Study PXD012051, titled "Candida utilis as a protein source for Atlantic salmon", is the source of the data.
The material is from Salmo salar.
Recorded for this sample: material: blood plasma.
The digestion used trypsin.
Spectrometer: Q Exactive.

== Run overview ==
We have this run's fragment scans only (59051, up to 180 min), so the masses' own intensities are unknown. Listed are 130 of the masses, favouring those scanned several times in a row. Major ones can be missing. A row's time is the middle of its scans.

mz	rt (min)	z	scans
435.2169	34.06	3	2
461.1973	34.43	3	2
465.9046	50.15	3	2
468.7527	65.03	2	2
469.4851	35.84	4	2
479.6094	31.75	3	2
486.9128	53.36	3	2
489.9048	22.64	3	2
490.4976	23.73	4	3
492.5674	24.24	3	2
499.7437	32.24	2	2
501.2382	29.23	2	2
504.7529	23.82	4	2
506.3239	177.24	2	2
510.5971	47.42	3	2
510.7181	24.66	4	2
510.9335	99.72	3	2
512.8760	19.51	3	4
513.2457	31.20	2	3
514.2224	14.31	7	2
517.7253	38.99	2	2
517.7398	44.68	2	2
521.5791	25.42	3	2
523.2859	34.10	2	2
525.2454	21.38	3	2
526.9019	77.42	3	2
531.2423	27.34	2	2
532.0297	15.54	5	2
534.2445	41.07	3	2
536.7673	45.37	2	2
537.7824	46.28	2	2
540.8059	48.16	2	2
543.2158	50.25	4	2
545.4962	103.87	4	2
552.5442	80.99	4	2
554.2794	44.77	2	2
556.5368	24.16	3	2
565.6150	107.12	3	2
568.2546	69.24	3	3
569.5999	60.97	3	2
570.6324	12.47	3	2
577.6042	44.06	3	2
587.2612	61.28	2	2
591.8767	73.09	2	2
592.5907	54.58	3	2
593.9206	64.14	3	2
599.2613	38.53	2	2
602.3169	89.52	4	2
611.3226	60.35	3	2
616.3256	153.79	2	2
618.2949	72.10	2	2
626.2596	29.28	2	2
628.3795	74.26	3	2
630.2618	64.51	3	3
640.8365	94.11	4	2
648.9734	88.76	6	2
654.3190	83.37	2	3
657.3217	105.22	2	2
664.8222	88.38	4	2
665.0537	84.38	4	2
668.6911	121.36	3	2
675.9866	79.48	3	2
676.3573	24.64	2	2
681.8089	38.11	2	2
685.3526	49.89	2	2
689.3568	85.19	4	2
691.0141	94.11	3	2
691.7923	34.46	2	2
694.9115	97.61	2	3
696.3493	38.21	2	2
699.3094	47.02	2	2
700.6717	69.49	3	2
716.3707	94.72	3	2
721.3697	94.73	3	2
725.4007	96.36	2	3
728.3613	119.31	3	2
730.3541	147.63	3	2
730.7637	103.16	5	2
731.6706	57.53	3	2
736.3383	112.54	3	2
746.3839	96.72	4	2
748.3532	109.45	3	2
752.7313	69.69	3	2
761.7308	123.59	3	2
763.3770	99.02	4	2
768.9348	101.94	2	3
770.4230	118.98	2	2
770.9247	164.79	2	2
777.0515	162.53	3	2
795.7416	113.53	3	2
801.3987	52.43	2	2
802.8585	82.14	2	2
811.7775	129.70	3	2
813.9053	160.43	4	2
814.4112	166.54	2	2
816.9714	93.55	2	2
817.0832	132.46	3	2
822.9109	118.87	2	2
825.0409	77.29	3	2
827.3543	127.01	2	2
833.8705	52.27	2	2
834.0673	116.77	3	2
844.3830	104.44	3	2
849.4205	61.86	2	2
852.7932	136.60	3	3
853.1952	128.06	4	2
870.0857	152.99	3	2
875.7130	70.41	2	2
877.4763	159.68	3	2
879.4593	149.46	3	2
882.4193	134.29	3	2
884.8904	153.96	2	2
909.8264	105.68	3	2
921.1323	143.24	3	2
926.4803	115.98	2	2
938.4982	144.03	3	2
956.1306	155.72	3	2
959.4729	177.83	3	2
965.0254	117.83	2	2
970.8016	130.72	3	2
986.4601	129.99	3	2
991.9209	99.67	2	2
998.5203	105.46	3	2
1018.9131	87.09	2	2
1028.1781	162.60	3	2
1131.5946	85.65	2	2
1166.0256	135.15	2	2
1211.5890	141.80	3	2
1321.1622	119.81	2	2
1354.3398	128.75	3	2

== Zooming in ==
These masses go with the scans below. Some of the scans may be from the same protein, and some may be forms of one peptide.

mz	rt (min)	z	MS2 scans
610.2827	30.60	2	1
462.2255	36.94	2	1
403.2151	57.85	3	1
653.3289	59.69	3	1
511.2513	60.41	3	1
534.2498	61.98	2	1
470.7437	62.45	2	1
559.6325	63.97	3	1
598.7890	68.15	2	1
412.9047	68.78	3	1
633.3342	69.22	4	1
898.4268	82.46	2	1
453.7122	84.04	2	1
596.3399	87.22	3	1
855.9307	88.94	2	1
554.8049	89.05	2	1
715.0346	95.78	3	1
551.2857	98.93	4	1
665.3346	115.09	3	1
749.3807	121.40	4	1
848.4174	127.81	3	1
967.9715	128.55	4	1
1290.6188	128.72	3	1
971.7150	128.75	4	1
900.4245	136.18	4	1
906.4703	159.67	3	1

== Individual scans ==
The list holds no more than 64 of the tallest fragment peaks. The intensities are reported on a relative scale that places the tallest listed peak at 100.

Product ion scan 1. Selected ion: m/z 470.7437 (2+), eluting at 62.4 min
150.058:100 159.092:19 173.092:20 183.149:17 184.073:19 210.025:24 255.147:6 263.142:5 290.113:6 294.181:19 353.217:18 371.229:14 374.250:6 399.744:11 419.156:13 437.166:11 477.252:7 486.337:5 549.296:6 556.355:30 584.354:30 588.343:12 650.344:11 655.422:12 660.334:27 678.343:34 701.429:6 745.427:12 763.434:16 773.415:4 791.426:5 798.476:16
What it could be: {"KLEYGSIM": "50%"}
Peak assignments:
150.058	y1+
263.142	y2+
353.217	b3-H2O+
371.229	b3+
437.166	int(EYGS)
660.334	b6-H2O+
678.343	b6+
763.434	a7+
773.415	b7-H2O+
791.426	b7+

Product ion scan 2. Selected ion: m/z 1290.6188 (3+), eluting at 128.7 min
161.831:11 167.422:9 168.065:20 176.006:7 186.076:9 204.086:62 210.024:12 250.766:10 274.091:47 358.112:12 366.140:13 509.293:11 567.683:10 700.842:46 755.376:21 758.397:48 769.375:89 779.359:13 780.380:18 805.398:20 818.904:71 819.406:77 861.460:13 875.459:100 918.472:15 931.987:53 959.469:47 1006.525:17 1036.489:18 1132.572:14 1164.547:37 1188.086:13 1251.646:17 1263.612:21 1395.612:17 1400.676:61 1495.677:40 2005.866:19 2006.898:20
What it could be: {"LRNEMLFMEVHHVLIFFTDGAYNMGGSPENTVAK as its M+2 isotope": "65%", "LRNEMLFMEVHHVLIFFTDGAYN(deam)MGGSPENTVAK as its M+1 isotope": "25%"}
The extra dalton could be deamidation or an isotope peak.
Peak assignments (top candidate):
700.842	b11++
758.397	y7+
769.375	b12++
818.904	b13++
819.406	b13++ M+1
875.459	b14++
931.987	b15++
959.469	y10+
1164.547	b9+
1263.612	b10+
1400.676	b11+
1495.677	y15+
2005.866	y19+

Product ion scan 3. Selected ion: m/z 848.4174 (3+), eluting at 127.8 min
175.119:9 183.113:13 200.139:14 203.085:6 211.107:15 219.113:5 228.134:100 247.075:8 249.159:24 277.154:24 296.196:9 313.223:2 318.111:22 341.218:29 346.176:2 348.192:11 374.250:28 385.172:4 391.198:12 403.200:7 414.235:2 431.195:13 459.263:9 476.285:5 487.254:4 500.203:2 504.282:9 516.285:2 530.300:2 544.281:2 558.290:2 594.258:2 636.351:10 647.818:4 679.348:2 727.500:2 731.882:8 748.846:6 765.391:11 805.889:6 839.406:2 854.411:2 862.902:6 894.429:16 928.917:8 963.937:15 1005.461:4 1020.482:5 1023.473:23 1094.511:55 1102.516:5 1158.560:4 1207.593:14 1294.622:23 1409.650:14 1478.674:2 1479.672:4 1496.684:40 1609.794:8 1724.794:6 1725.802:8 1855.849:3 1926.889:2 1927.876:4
What it could be: {"LNIYIAMDISDSIAEEEFDKAR": "99%"}
Peak assignments:
175.119	y1+
200.139	a2+
203.085	int(AM)
211.107	b2-NH3+
228.134	b2+
247.075	int(MD)
249.159	int(IY-CO)
277.154	int(IY)
313.223	a3+
318.111	int(AMD)
341.218	b3+
348.192	int(YIA)
374.250	y3+
391.198	int(NIY)
431.195	int(IAMD)
476.285	a4+
487.254	b4-NH3+
504.282	b4+
636.351	y5+
647.818	y11++
748.846	y13++
765.391	y6+
862.902	y15++
894.429	y7+
963.937	y17++
1005.461	y8-H2O+
1020.482	y18++
1023.473	y8+
1094.511	y9+
1158.560	y20++
1207.593	y10+
1294.622	y11+
1409.650	y12+
1478.674	y13-H2O+
1479.672	y13-NH3+
1496.684	y13+
1724.794	y15+
1725.802	y15+ M+1
1855.849	y16+
1926.889	y17+
1927.876	y17+ M+1

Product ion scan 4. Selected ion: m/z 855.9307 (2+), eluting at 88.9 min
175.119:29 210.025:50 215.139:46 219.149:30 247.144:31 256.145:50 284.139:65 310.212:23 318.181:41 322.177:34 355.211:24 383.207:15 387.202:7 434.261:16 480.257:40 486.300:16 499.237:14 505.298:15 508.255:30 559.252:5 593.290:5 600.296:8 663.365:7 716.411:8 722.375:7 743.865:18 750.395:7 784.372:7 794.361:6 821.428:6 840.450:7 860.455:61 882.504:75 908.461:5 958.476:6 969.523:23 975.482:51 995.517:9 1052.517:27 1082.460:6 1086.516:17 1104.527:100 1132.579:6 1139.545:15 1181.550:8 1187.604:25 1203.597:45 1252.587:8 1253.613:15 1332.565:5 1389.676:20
What it could be: {"(pyro)-QLPWVEDGSNAEVKR": "90%"}
Peak assignments:
175.119	y1+
322.177	b3+
383.207	int(PWV)
480.257	a4+
508.255	b4+
716.411	y6+
743.865	y13++
860.455	y8+
975.482	y9+
1086.516	y10-H2O+
1104.527	y10+
1203.597	y11+
1389.676	y12+
Looks chimeric with: LTLEAEGSSASSAATVSK, 2+, precursor 854.93. Ions: b2+ 215.139, y4+ 434.261, y5+ 505.298, y7+ 663.365, y8+ 750.395, y12+ 1052.517

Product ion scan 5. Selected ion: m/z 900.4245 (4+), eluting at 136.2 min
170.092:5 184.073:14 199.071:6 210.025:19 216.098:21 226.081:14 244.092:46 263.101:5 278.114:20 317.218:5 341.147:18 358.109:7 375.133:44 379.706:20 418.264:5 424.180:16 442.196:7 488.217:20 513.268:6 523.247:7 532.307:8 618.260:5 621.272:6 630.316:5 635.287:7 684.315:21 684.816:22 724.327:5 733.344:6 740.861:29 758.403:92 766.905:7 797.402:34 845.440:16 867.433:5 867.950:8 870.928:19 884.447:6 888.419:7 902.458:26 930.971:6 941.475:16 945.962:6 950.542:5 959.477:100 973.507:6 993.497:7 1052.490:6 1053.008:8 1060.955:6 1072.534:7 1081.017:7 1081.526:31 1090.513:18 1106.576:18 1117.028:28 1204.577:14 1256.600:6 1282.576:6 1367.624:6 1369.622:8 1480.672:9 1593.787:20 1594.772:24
What it could be: {"NEMLFMEVHHVLIFFTDGAYNMGGSPENTVAK": "99%"}
Peak assignments:
216.098	a2+
226.081	b2-H2O+
244.092	b2+
278.114	int(YN)
317.218	y3+
341.147	int(PEN)
358.109	b3-NH3+
375.133	b3+
379.706	y7++
418.264	y4+
442.196	int(PENT)
488.217	b4+
532.307	y5+
618.260	b5-NH3+
635.287	b5+
684.315	b11++
684.816	b11++ M+1
740.861	b12++
758.403	y7+
797.402	b13++
845.440	y8+
870.928	b14++
884.447	y9-H2O+
902.458	y9+
941.475	y10-H2O+
959.477	y10+
1081.017	b18++
1090.513	y11+
1204.577	y12+
1367.624	b11+
1593.787	b13+

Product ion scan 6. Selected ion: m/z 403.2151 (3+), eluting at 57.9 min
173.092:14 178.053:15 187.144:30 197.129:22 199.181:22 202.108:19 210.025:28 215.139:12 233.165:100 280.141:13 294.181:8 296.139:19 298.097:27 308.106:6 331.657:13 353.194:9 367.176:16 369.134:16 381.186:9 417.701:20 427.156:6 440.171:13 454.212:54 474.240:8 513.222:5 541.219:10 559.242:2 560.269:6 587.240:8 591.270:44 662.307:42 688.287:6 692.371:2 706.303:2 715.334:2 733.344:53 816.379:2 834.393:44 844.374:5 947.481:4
What it could be: {"FILTAAHC(cam)FK": "99%"}
Peak assignments:
173.092	int(TA)
187.144	int(LT-CO)
197.129	int(LT-H2O)
215.139	int(LT)
233.165	a2+
280.141	int(AAH)
294.181	y2+
296.139	y4++
298.097	int(HC(cam))
308.106	int(C(cam)F)
331.657	y5++
367.176	y6++
369.134	int(AHC(cam))
381.186	int(TAAH)
417.701	y7++
440.171	int(AAHC(cam))
454.212	y3+
474.240	y8++
591.270	y4+
662.307	y5+
733.344	y6+
816.379	y7-H2O+
834.393	y7+
947.481	y8+

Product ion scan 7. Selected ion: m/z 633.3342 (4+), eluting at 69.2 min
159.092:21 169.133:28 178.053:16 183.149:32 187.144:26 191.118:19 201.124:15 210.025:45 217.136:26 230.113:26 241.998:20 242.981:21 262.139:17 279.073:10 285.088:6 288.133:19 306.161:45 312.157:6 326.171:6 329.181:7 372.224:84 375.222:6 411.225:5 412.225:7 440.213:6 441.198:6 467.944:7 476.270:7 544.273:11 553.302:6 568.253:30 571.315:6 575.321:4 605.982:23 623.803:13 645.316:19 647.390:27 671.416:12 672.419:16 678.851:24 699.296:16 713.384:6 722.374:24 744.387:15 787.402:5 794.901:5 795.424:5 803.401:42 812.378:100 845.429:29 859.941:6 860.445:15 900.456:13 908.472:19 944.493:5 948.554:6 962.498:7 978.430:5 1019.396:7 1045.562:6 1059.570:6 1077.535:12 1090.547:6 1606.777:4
What it could be: {"ESLQLAAPIDDTDQEGKKITIDK as its M+2 isotope": "90%"}
Peak assignments:
262.139	y2+
312.157	b3-H2O+
375.222	y3+
440.213	b4-H2O+
441.198	b4-NH3+
476.270	y4+
553.302	b5-H2O+
571.315	b5+
605.982	y16+++
713.384	b7+
794.901	y14-NH3++
803.401	y14++
859.941	y15++
860.445	y15++ M+1
908.472	y16++
1077.535	b20++

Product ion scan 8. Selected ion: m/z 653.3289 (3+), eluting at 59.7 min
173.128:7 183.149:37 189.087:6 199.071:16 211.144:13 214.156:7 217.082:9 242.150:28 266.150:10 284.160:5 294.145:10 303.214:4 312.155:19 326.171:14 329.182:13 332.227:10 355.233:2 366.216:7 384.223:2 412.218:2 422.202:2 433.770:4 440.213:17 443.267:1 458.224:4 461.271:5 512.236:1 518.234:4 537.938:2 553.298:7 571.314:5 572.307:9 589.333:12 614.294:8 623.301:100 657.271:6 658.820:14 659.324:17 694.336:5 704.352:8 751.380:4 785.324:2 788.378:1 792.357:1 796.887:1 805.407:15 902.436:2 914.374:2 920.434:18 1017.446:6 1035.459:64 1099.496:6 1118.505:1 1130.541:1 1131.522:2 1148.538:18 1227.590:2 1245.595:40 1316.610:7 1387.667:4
What it could be: {"ESLQLAAPIDDTDQEGKK": "99%"}
Peak assignments:
183.149	int(PI-CO)
189.087	a2+
199.071	b2-H2O+
211.144	int(PI)
214.156	int(LQ-CO)
217.082	b2+
242.150	int(LQ)
312.155	b3-H2O+
326.171	int(PID)
329.182	int(SLQ)
332.227	y3+
355.233	int(LQL)
384.223	int(QLAA)
440.213	b4-H2O+
443.267	y4-H2O+
458.224	b4+
461.271	y4+
518.234	y9++
553.298	b5-H2O+
571.314	b5+
572.307	y5-NH3+
589.333	y5+
614.294	y11-H2O++
623.301	y11++
657.271	int(PIDDTD)
658.820	y12++
659.324	y12++ M+1
694.336	y13++
704.352	y6+
788.378	y7-NH3+
805.407	y7+
902.436	y8-H2O+
920.434	y8+
1017.446	y9-H2O+
1035.459	y9+
1130.541	y10-H2O+
1131.522	y10-NH3+
1148.538	y10+
1227.590	y11-H2O+
1245.595	y11+
1316.610	y12+
1387.667	y13+

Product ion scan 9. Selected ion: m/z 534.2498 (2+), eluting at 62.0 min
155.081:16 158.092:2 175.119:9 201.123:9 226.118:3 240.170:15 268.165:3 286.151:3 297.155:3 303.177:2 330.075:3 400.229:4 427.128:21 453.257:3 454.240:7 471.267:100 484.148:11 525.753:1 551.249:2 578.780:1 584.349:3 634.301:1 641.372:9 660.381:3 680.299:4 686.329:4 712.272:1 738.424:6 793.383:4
What it could be: {"C(pyrocam)ADPGIPAGAR": "70%"}
Peak assignments:
155.081	int(PG)
158.092	y1-NH3+
175.119	y1+
226.118	int(PAG)
268.165	int(PGI)
286.151	y3-NH3+
297.155	int(PAGA)
303.177	y3+
330.075	b3+
427.128	b4+
454.240	y5-NH3+
471.267	y5+
484.148	b5+
584.349	y6+
641.372	y7+
738.424	y8+

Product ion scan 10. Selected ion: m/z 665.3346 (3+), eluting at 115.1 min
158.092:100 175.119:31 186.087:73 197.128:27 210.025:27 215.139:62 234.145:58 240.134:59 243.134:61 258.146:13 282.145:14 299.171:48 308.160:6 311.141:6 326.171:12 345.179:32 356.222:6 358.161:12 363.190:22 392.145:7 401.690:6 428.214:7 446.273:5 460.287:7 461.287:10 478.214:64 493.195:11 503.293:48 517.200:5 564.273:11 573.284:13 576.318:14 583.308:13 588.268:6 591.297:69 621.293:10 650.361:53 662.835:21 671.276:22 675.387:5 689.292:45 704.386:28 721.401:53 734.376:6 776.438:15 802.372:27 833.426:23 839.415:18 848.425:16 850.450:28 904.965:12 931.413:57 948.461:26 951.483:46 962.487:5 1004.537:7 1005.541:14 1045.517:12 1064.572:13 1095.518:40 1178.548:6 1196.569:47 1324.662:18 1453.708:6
What it could be: {"NAIELEKTFDEIIDESK": "99%"}
Peak assignments:
158.092	a2+
186.087	b2+
215.139	int(IE-CO)
234.145	y2+
240.134	int(EK-H2O)
243.134	int(IE)
258.146	int(EK)
282.145	b3-NH3+
299.171	b3+
345.179	y3-H2O+
358.161	int(DEI)
363.190	y3+
392.145	int(FDE)
428.214	b4+
478.214	y4+
493.195	int(TFDE)
573.284	y5-H2O+
591.297	y5+
662.835	y11++
704.386	y6+
833.426	y7+
839.415	y14-H2O++
848.425	y14++
904.965	y15++
1095.518	y9+
1178.548	y10-H2O+
1196.569	y10+
1324.662	y11+
1453.708	y12+

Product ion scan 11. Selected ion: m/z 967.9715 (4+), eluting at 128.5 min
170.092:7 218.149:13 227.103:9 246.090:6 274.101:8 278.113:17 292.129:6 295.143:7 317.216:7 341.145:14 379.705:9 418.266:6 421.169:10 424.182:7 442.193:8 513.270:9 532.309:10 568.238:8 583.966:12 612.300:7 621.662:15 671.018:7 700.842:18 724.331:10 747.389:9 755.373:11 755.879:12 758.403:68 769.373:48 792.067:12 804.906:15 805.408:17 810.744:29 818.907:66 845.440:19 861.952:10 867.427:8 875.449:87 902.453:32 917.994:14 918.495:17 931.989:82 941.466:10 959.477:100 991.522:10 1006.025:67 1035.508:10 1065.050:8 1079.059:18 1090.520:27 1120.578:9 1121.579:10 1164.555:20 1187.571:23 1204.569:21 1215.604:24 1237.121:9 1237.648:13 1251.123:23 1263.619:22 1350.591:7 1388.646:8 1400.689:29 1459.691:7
What it could be: {"LRNEMLFMEVHHVLIFFTDGAYNMGGSPENTVAK as its M+1 isotope": "98%"}
Peak assignments:
218.149	y2+
227.103	int(PE)
246.090	int(NM)
274.101	int(TDG)
278.113	int(YN)
292.129	int(GAY)
295.143	int(FF)
317.216	y3+
341.145	int(PEN)
379.705	y7++
418.266	y4+
421.169	int(FTDG)
442.193	int(PENT)
532.309	y5+
583.966	b14+++
612.300	int(PENTVA)
621.662	b15+++
700.842	b11++
758.403	y7+
769.373	b12++
810.744	b20+++
818.907	b13++
845.440	y8+
875.449	b14++
902.453	y9+
931.989	b15++
941.466	y10-H2O+
959.477	y10+
1035.508	b8+
1079.059	b17++
1090.520	y11+
1120.578	b18-H2O++
1164.555	b9+
1204.569	y12+
1215.604	b20++
1251.123	b21++
1263.619	b10+
1350.591	y13-NH3+
1400.689	b11+

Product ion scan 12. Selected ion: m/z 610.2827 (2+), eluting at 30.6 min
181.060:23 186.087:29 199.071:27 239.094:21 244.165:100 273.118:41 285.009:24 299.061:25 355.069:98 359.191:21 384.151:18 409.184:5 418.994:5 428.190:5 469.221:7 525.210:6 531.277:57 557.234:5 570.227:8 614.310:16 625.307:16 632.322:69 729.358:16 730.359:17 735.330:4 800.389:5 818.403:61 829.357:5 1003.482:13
What it could be: {"ESGQWTGTEPK": "99%"}
Peak assignments:
186.087	int(GQ)
199.071	b2-H2O+
244.165	y2+
273.118	int(SGQ)
384.151	b4-H2O+
531.277	y5+
570.227	b5-H2O+
614.310	y6-H2O+
632.322	y6+
800.389	y7-H2O+
818.403	y7+
1003.482	y9+

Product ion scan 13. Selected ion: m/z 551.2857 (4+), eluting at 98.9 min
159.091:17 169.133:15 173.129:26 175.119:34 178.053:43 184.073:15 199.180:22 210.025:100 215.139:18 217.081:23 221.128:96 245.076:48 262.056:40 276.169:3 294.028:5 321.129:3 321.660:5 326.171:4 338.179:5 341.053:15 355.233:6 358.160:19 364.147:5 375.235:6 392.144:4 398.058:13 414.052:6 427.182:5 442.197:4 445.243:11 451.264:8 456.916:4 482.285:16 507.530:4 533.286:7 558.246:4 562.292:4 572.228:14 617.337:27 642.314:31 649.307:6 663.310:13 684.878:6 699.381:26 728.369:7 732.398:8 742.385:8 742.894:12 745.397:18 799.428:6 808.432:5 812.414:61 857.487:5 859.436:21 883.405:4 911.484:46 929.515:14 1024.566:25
What it could be: {"TFDEIIDESKIVGLC(cam)GLHR": "99%"}
Peak assignments:
175.119	y1+
221.128	a2+
321.660	y5++
358.160	int(DEI)
364.147	b3+
392.144	int(FDE)
456.916	y12+++
482.285	y4+
642.314	y5+
684.878	y12++
742.385	y13++
812.414	y7+
911.484	y8+
1024.566	y9+

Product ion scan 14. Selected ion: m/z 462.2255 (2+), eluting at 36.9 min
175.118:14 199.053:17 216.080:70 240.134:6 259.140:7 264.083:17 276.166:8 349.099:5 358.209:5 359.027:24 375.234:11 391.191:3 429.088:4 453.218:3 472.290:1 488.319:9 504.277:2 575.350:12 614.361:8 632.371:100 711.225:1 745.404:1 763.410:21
What it could be: {"C(cam)MGSLVTR": "99%"}
Peak assignments:
175.118	y1+
259.140	y2-NH3+
264.083	a2+
276.166	y2+
349.099	b3+
358.209	y3-NH3+
375.234	y3+
453.218	parent-H2O++
488.319	y4+
575.350	y5+
614.361	y6-H2O+
632.371	y6+
745.404	y7-H2O+
763.410	y7+

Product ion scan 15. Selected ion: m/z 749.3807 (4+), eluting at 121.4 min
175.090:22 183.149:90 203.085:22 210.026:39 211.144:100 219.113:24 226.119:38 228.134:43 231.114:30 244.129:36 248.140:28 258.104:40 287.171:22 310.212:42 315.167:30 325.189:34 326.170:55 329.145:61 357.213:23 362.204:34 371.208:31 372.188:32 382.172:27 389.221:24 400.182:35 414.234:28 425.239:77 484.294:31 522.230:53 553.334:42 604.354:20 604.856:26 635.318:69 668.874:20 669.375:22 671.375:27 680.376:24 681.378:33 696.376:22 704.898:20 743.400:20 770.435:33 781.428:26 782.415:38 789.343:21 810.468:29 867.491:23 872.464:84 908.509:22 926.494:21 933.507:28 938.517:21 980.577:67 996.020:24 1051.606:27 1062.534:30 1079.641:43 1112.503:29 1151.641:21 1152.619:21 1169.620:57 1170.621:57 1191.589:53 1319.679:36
What it could be: {"MAATEVEGITPLNLKDVVTDNFLC(cam)TGGK as its M+1 isotope": "90%"}
Peak assignments:
175.090	a2+
203.085	b2+
244.129	y3-NH3+
362.204	y4+
522.230	y5+
635.318	y6+
789.343	b8+
996.020	y18++
1112.503	y10+

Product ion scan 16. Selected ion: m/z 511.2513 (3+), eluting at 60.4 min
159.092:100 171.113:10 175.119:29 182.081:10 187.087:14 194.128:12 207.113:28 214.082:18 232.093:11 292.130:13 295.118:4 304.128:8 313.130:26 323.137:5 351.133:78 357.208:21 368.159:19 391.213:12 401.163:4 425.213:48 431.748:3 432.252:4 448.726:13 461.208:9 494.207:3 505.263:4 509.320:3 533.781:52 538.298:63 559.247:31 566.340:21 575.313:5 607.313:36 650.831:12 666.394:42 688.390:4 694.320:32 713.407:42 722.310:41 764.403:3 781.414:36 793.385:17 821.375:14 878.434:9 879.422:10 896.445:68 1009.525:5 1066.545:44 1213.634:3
What it could be: {"SGSSFGIDDKLSYR": "98%"}
Peak assignments:
171.113	int(GI)
175.119	y1+
214.082	b3-H2O+
232.093	b3+
292.130	int(SFG)
391.213	y6++
401.163	int(GIDD)
425.213	y3+
448.726	y7++
505.263	y8++
533.781	y9++
538.298	y4+
607.313	y10++
650.831	y11++
666.394	y5+
781.414	y6+
878.434	y7-H2O+
879.422	y7-NH3+
896.445	y7+
1009.525	y8+
1066.545	y9+
1213.634	y10+

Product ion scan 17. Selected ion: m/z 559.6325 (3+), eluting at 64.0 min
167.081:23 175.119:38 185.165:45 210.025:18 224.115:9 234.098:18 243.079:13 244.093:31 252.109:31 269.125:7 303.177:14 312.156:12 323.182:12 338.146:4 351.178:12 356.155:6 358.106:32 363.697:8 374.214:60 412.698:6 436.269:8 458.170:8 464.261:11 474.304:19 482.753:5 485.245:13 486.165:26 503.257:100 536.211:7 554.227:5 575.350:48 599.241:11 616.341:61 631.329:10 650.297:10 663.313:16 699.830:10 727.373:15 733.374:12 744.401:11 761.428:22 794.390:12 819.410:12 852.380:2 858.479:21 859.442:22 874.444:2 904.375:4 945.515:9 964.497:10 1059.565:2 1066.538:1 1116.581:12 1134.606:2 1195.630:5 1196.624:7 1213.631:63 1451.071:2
What it could be: {"IVGGHPGNSPWTVSLR": "99%"}
Peak assignments:
175.119	y1+
185.165	a2+
252.109	int(GGH)
269.125	int(PGN)
351.178	int(VGGH)
356.155	int(PGNS)
436.269	a5+
464.261	b5+
474.304	y4+
575.350	y5+
744.401	y6-NH3+
761.428	y6+
819.410	b9+
858.479	y7+
945.515	y8+
1059.565	y9+
1116.581	y10+
1195.630	y11-H2O+
1196.624	y11-H2O+ M+1
1213.631	y11+

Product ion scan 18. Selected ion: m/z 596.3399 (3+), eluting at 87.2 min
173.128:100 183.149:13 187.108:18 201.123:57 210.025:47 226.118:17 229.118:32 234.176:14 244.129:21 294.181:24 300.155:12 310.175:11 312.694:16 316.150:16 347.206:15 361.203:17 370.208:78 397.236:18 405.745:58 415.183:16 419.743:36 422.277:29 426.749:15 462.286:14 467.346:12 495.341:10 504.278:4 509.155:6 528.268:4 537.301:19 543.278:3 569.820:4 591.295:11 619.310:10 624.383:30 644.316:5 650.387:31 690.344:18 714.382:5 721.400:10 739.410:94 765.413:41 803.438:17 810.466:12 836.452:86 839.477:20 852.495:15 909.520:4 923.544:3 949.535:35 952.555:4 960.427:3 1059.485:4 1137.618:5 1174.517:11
What it could be: {"RKPLEDVLADLDKFK": "99%"}
Peak assignments:
201.123	int(DL-CO)
229.118	int(DL)
244.129	int(DK)
294.181	y2+
300.155	int(LAD)
312.694	b5++
361.203	b6-H2O++
370.208	b6++
415.183	int(ADLD)
419.743	b7++
422.277	y3+
467.346	a4+
495.341	b4+
504.278	int(LDKF)
537.301	y4+
624.383	b5+
650.387	y5+
721.400	b6-H2O+
739.410	b6+
765.413	y6+
836.452	y7+
949.535	y8+
1137.618	b10+

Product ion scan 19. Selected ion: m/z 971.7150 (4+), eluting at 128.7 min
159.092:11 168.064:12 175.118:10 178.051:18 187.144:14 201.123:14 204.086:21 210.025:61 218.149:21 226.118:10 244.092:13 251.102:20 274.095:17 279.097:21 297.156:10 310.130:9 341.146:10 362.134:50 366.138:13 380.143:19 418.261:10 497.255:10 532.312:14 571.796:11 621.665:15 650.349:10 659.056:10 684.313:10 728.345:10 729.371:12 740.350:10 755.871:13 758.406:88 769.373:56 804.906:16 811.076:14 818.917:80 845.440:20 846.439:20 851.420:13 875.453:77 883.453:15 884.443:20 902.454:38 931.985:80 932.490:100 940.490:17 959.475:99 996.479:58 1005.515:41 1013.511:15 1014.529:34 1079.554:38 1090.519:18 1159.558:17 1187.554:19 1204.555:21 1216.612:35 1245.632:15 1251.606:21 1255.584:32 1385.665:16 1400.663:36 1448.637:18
Against scan 5, the neutral mass is about 285.16 Da heavier. Shared peaks include scan 5's y4+, y5+, y7+, y8+, y9+ and y10+.
What it could be: {"LRNEMLFMEVHHVLIFFTDGAYNM(ox)GGSPENTVAK": "85%"}
Peak assignments:
201.123	y2-NH3+
218.149	y2+
244.092	int(NE)
341.146	int(PEN)
418.261	y4+
532.312	y5+
621.665	b15+++
758.406	y7+
769.373	b12++
818.917	b13++
845.440	y8+
846.439	y8+ M+1
875.453	b14++
884.443	y9-H2O+
902.454	y9+
931.985	b15++
932.490	b15++ M+1
959.475	y10+
1005.515	b16++
1245.632	b10-H2O+
1400.663	b11+

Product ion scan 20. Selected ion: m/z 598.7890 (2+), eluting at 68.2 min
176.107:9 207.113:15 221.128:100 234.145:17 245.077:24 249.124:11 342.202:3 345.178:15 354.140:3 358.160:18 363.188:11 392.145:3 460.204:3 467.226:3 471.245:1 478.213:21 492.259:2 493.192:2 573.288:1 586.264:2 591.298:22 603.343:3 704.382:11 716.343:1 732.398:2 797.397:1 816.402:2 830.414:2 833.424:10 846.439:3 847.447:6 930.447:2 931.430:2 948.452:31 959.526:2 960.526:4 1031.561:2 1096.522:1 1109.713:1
Relative to scan 10, this peptide measures about 797.42 Da lighter. Shared peaks include scan 10's y2+, y3+, y4+, y5+, y6+ and y7+.
What it could be: {"TFDEIIDESK": "99%"}
Peak assignments:
221.128	a2+
234.145	y2+
245.077	int(DE)
249.124	b2+
342.202	int(IID)
345.178	y3-H2O+
358.160	int(DEI)
363.188	y3+
392.145	int(FDE)
460.204	y4-H2O+
471.245	int(DEII)
478.213	y4+
493.192	b4+
573.288	y5-H2O+
591.298	y5+
704.382	y6+
816.402	y7-NH3+
833.424	y7+
930.447	y8-H2O+
931.430	y8-NH3+
948.452	y8+

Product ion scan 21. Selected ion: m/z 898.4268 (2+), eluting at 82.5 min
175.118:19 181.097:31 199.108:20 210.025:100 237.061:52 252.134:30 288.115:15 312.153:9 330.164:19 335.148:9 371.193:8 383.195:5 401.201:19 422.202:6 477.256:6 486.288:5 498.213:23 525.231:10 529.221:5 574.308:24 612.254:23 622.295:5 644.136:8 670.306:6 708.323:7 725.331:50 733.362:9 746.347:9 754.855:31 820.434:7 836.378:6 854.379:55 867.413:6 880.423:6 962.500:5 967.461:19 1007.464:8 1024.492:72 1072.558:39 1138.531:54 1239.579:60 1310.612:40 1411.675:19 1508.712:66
What it could be: {"WTPTATNGLELNYC(cam)R": "99%"}
Peak assignments:
175.118	y1+
181.097	int(TP-H2O)
199.108	int(TP)
335.148	y2+
371.193	int(TPTA)
498.213	y3+
612.254	y4+
708.323	y5-NH3+
725.331	y5+
746.347	y13-NH3++
754.855	y13++
836.378	y6-H2O+
854.379	y6+
967.461	y7+
1007.464	y8-NH3+
1024.492	y8+
1138.531	y9+
1239.579	y10+
1310.612	y11+
1411.675	y12+
1508.712	y13+

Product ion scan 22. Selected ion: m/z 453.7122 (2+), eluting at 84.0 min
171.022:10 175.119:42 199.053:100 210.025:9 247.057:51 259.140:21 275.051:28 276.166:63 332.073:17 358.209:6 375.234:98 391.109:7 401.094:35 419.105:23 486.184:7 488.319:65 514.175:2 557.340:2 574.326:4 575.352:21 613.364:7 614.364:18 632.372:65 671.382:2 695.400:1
Relative to scan 14, this peptide measures about 17.03 Da lighter. The peaks in common include that scan's y1+, y2+, y3+, y4+, y5+ and y6+. Shifted by that mass: scan 14's b3+ to 332.073.
What it could be: {"C(pyrocam)MGSLVTR": "75%"}
Peak assignments:
175.119	y1+
247.057	a2+
259.140	y2-NH3+
275.051	b2+
276.166	y2+
332.073	b3+
358.209	y3-NH3+
375.234	y3+
391.109	a4+
401.094	b4-H2O+
419.105	b4+
488.319	y4+
514.175	b5-H2O+
557.340	y5-H2O+
575.352	y5+
614.364	y6-H2O+
632.372	y6+

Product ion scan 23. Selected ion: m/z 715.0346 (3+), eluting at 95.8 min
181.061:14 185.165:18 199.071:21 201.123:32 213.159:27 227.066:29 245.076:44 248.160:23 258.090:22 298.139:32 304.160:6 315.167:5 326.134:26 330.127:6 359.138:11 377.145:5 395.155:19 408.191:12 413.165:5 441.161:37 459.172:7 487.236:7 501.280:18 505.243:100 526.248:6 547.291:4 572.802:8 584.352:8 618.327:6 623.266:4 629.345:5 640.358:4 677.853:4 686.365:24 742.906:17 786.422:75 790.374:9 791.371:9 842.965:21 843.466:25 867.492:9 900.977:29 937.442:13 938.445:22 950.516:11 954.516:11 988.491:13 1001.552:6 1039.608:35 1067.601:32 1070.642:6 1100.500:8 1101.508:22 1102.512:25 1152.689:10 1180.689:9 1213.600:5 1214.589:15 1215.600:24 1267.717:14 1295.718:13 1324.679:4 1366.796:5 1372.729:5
What it could be: {"EDVDISINIRPIC(cam)IPC(cam)TK": "99%"}
Peak assignments:
201.123	int(IS)
227.066	b2-H2O+
245.076	b2+
248.160	y2+
258.090	int(PC(cam))
315.167	int(SIN)
326.134	b3-H2O+
330.127	int(DVD)
359.138	int(PC(cam)T)
408.191	y3+
441.161	b4-H2O+
459.172	b4+
487.236	y4-H2O+
505.243	y4+
572.802	y9++
618.327	y5+
629.345	y10++
677.853	y11-NH3++
686.365	y11++
742.906	y12++
786.422	y13++
842.965	y14++
843.466	y14++ M+1
988.491	y8+

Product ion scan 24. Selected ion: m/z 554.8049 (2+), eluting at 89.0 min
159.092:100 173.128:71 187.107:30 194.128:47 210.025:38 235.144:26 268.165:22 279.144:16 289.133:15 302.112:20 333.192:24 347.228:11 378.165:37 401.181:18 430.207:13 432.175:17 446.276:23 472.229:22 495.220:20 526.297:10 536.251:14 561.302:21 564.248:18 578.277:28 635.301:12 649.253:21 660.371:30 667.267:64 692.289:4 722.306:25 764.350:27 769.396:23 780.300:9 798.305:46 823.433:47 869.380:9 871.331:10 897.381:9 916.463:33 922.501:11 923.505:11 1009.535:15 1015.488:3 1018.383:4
What it could be: {"VSVYVDWIK": "99%"}
Peak assignments:
159.092	immonium W
187.107	b2+
268.165	b3-H2O+
378.165	int(YVD)
401.181	int(VDW)
446.276	y3+
561.302	y4+
564.248	int(YVDW)
660.371	y5+
823.433	y6+
922.501	y7+
923.505	y7+ M+1
1009.535	y8+

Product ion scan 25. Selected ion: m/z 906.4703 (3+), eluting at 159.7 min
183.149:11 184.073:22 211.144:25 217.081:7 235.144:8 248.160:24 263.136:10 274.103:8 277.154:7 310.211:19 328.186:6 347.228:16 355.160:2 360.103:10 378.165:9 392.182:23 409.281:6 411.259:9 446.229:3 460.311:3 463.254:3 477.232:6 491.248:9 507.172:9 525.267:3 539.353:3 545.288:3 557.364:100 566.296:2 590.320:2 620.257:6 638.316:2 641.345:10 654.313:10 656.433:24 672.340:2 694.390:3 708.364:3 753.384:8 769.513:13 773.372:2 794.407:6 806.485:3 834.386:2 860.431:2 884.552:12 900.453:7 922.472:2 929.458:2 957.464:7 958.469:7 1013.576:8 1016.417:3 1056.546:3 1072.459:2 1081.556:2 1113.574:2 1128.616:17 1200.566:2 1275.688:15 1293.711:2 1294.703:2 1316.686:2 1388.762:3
What it could be: {"YLDVYVFGVGSEIFDEDIVPLVTK": "99%"}
Peak assignments:
183.149	int(PL-CO)
211.144	int(PL)
217.081	int(SE)
235.144	int(VY-CO)
248.160	y2+
263.136	int(VY)
274.103	int(GSE)
277.154	b2+
310.211	int(IVP)
328.186	int(LDV)
347.228	y3+
360.103	int(DED)
378.165	int(DVY)
392.182	b3+
409.281	int(VPLV)
411.259	int(PLVT)
460.311	y4+
463.254	a4+
477.232	int(DVYV)
491.248	b4+
507.172	int(FDED)
539.353	y5-H2O+
557.364	y5+
654.313	b5+
656.433	y6+
753.384	b6+
769.513	y7+
794.407	y14-NH3++
884.552	y8+
900.453	b7+
957.464	b8+
958.469	b8+ M+1
1013.576	y9+
1056.546	b9+
1113.574	b10+
1128.616	y10+
1275.688	y11+
1388.762	y12+

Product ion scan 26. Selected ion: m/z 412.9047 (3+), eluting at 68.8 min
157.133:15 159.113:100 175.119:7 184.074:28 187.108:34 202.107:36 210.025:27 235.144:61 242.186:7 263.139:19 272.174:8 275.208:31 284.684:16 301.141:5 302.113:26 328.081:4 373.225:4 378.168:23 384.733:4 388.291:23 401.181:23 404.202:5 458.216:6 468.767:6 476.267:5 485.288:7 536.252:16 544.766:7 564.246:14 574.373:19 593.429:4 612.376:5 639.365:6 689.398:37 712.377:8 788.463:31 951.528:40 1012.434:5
Compared with scan 24, the neutral mass is about 128.10 Da heavier. The peaks in common include scan 24's b2+. Shifted by that mass: that scan's y3+ to 574.373 (y4+ here), y4+ to 689.398 (y5+ here), y5+ to 788.463 (y6+ here), y6+ to 951.528 (y7+ here).
What it could be: {"VSVYVDWIKK": "99%"}
Peak assignments:
159.113	a2+
187.108	b2+
235.144	int(VY-CO)
242.186	int(IK)
263.139	int(VY)
275.208	y2+
302.113	int(DW)
378.168	int(YVD)
388.291	y3+
401.181	int(VDW)
476.267	y7++
564.246	int(YVDW)
574.373	y4+
689.398	y5+
788.463	y6+
951.528	y7+

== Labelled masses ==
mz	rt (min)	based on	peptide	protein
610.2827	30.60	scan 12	ESGQWTGTEPK	C3/C5 convertase (A0A1S3L2E5)
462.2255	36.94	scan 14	C(cam)MGSLVTR	C3/C5 convertase (A0A1S3L2E5)
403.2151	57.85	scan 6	FILTAAHC(cam)FK	C3/C5 convertase (A0A1S3L2E5)
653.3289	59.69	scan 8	ESLQLAAPIDDTDQEGKK	C3/C5 convertase (A0A1S3L2E5)
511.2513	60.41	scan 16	SGSSFGIDDKLSYR	C3/C5 convertase (A0A1S3L2E5)
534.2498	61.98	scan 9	C(pyrocam)ADPGIPAGAR (uncertain)	C3/C5 convertase (A0A1S3L2E5), if the peptide is right
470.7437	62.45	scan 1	KLEYGSIM (only a guess)	C3/C5 convertase (A0A1S3L2E5), if the peptide is right
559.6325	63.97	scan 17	IVGGHPGNSPWTVSLR	a variant or close relative of Hepatocyte growth factor-like protein isoform X1 (A0A1S3LE48)
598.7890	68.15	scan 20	TFDEIIDESK	C3/C5 convertase (A0A1S3L2E5)
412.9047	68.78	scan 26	VSVYVDWIKK	Hepatocyte growth factor-like protein isoform X1 (A0A1S3LE48)
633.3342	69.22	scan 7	ESLQLAAPIDDTDQEGKKITIDK as its M+2 isotope	C3/C5 convertase (A0A1S3L2E5)
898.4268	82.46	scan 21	WTPTATNGLELNYC(cam)R	Hepatocyte growth factor-like protein isoform X1 (A0A1S3LE48)
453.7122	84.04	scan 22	C(pyrocam)MGSLVTR (uncertain)	C3/C5 convertase (A0A1S3L2E5), if the peptide is right
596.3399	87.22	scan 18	RKPLEDVLADLDKFK	C3/C5 convertase (A0A1S3L2E5)
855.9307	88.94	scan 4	(pyro)-QLPWVEDGSNAEVKR	Hepatocyte growth factor-like protein isoform X1 (A0A1S3LE48)
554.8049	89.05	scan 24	VSVYVDWIK	Hepatocyte growth factor-like protein isoform X1 (A0A1S3LE48)
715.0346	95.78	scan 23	EDVDISINIRPIC(cam)IPC(cam)TK	C3/C5 convertase (A0A1S3L2E5)
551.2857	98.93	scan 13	TFDEIIDESKIVGLC(cam)GLHR	C3/C5 convertase (A0A1S3L2E5)
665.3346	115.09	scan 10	NAIELEKTFDEIIDESK	C3/C5 convertase (A0A1S3L2E5)
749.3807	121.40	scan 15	MAATEVEGITPLNLKDVVTDNFLC(cam)TGGK as its M+1 isotope	C3/C5 convertase (A0A1S3L2E5)
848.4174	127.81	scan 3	LNIYIAMDISDSIAEEEFDKAR	C3/C5 convertase (A0A1S3L2E5)
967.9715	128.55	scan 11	LRNEMLFMEVHHVLIFFTDGAYNMGGSPENTVAK as its M+1 isotope	C3/C5 convertase (A0A1S3L2E5)
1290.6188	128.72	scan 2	LRNEMLFMEVHHVLIFFTDGAYNMGGSPENTVAK as its M+2 isotope (uncertain)	C3/C5 convertase (A0A1S3L2E5)
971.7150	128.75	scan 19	LRNEMLFMEVHHVLIFFTDGAYNM(ox)GGSPENTVAK	C3/C5 convertase (A0A1S3L2E5)
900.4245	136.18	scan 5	NEMLFMEVHHVLIFFTDGAYNMGGSPENTVAK	C3/C5 convertase (A0A1S3L2E5)
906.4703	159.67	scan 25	YLDVYVFGVGSEIFDEDIVPLVTK	C3/C5 convertase (A0A1S3L2E5)

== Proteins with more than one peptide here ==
- Scans 2, 3, 5, 6, 7, 8, 10, 11, 12, 13, 14, 15, 16, 18, 19, 20, 23 and 25: 16 peptides of C3/C5 convertase (LOC106563698, A0A1S3L2E5). These scans cover residues 172-185, 202-212, 235-257, 261-282, 324-338, 365-398, 414-437, 449-474, 506-513, 515-524, 579-596 and 658-685 of its 773 residues. Scans 1, 9 and 22 may belong here too.
- Scans 4, 17, 21, 24 and 26: 5 peptides of Hepatocyte growth factor-like protein isoform X1 (LOC106566001, A0A1S3LE48) or of its close relatives.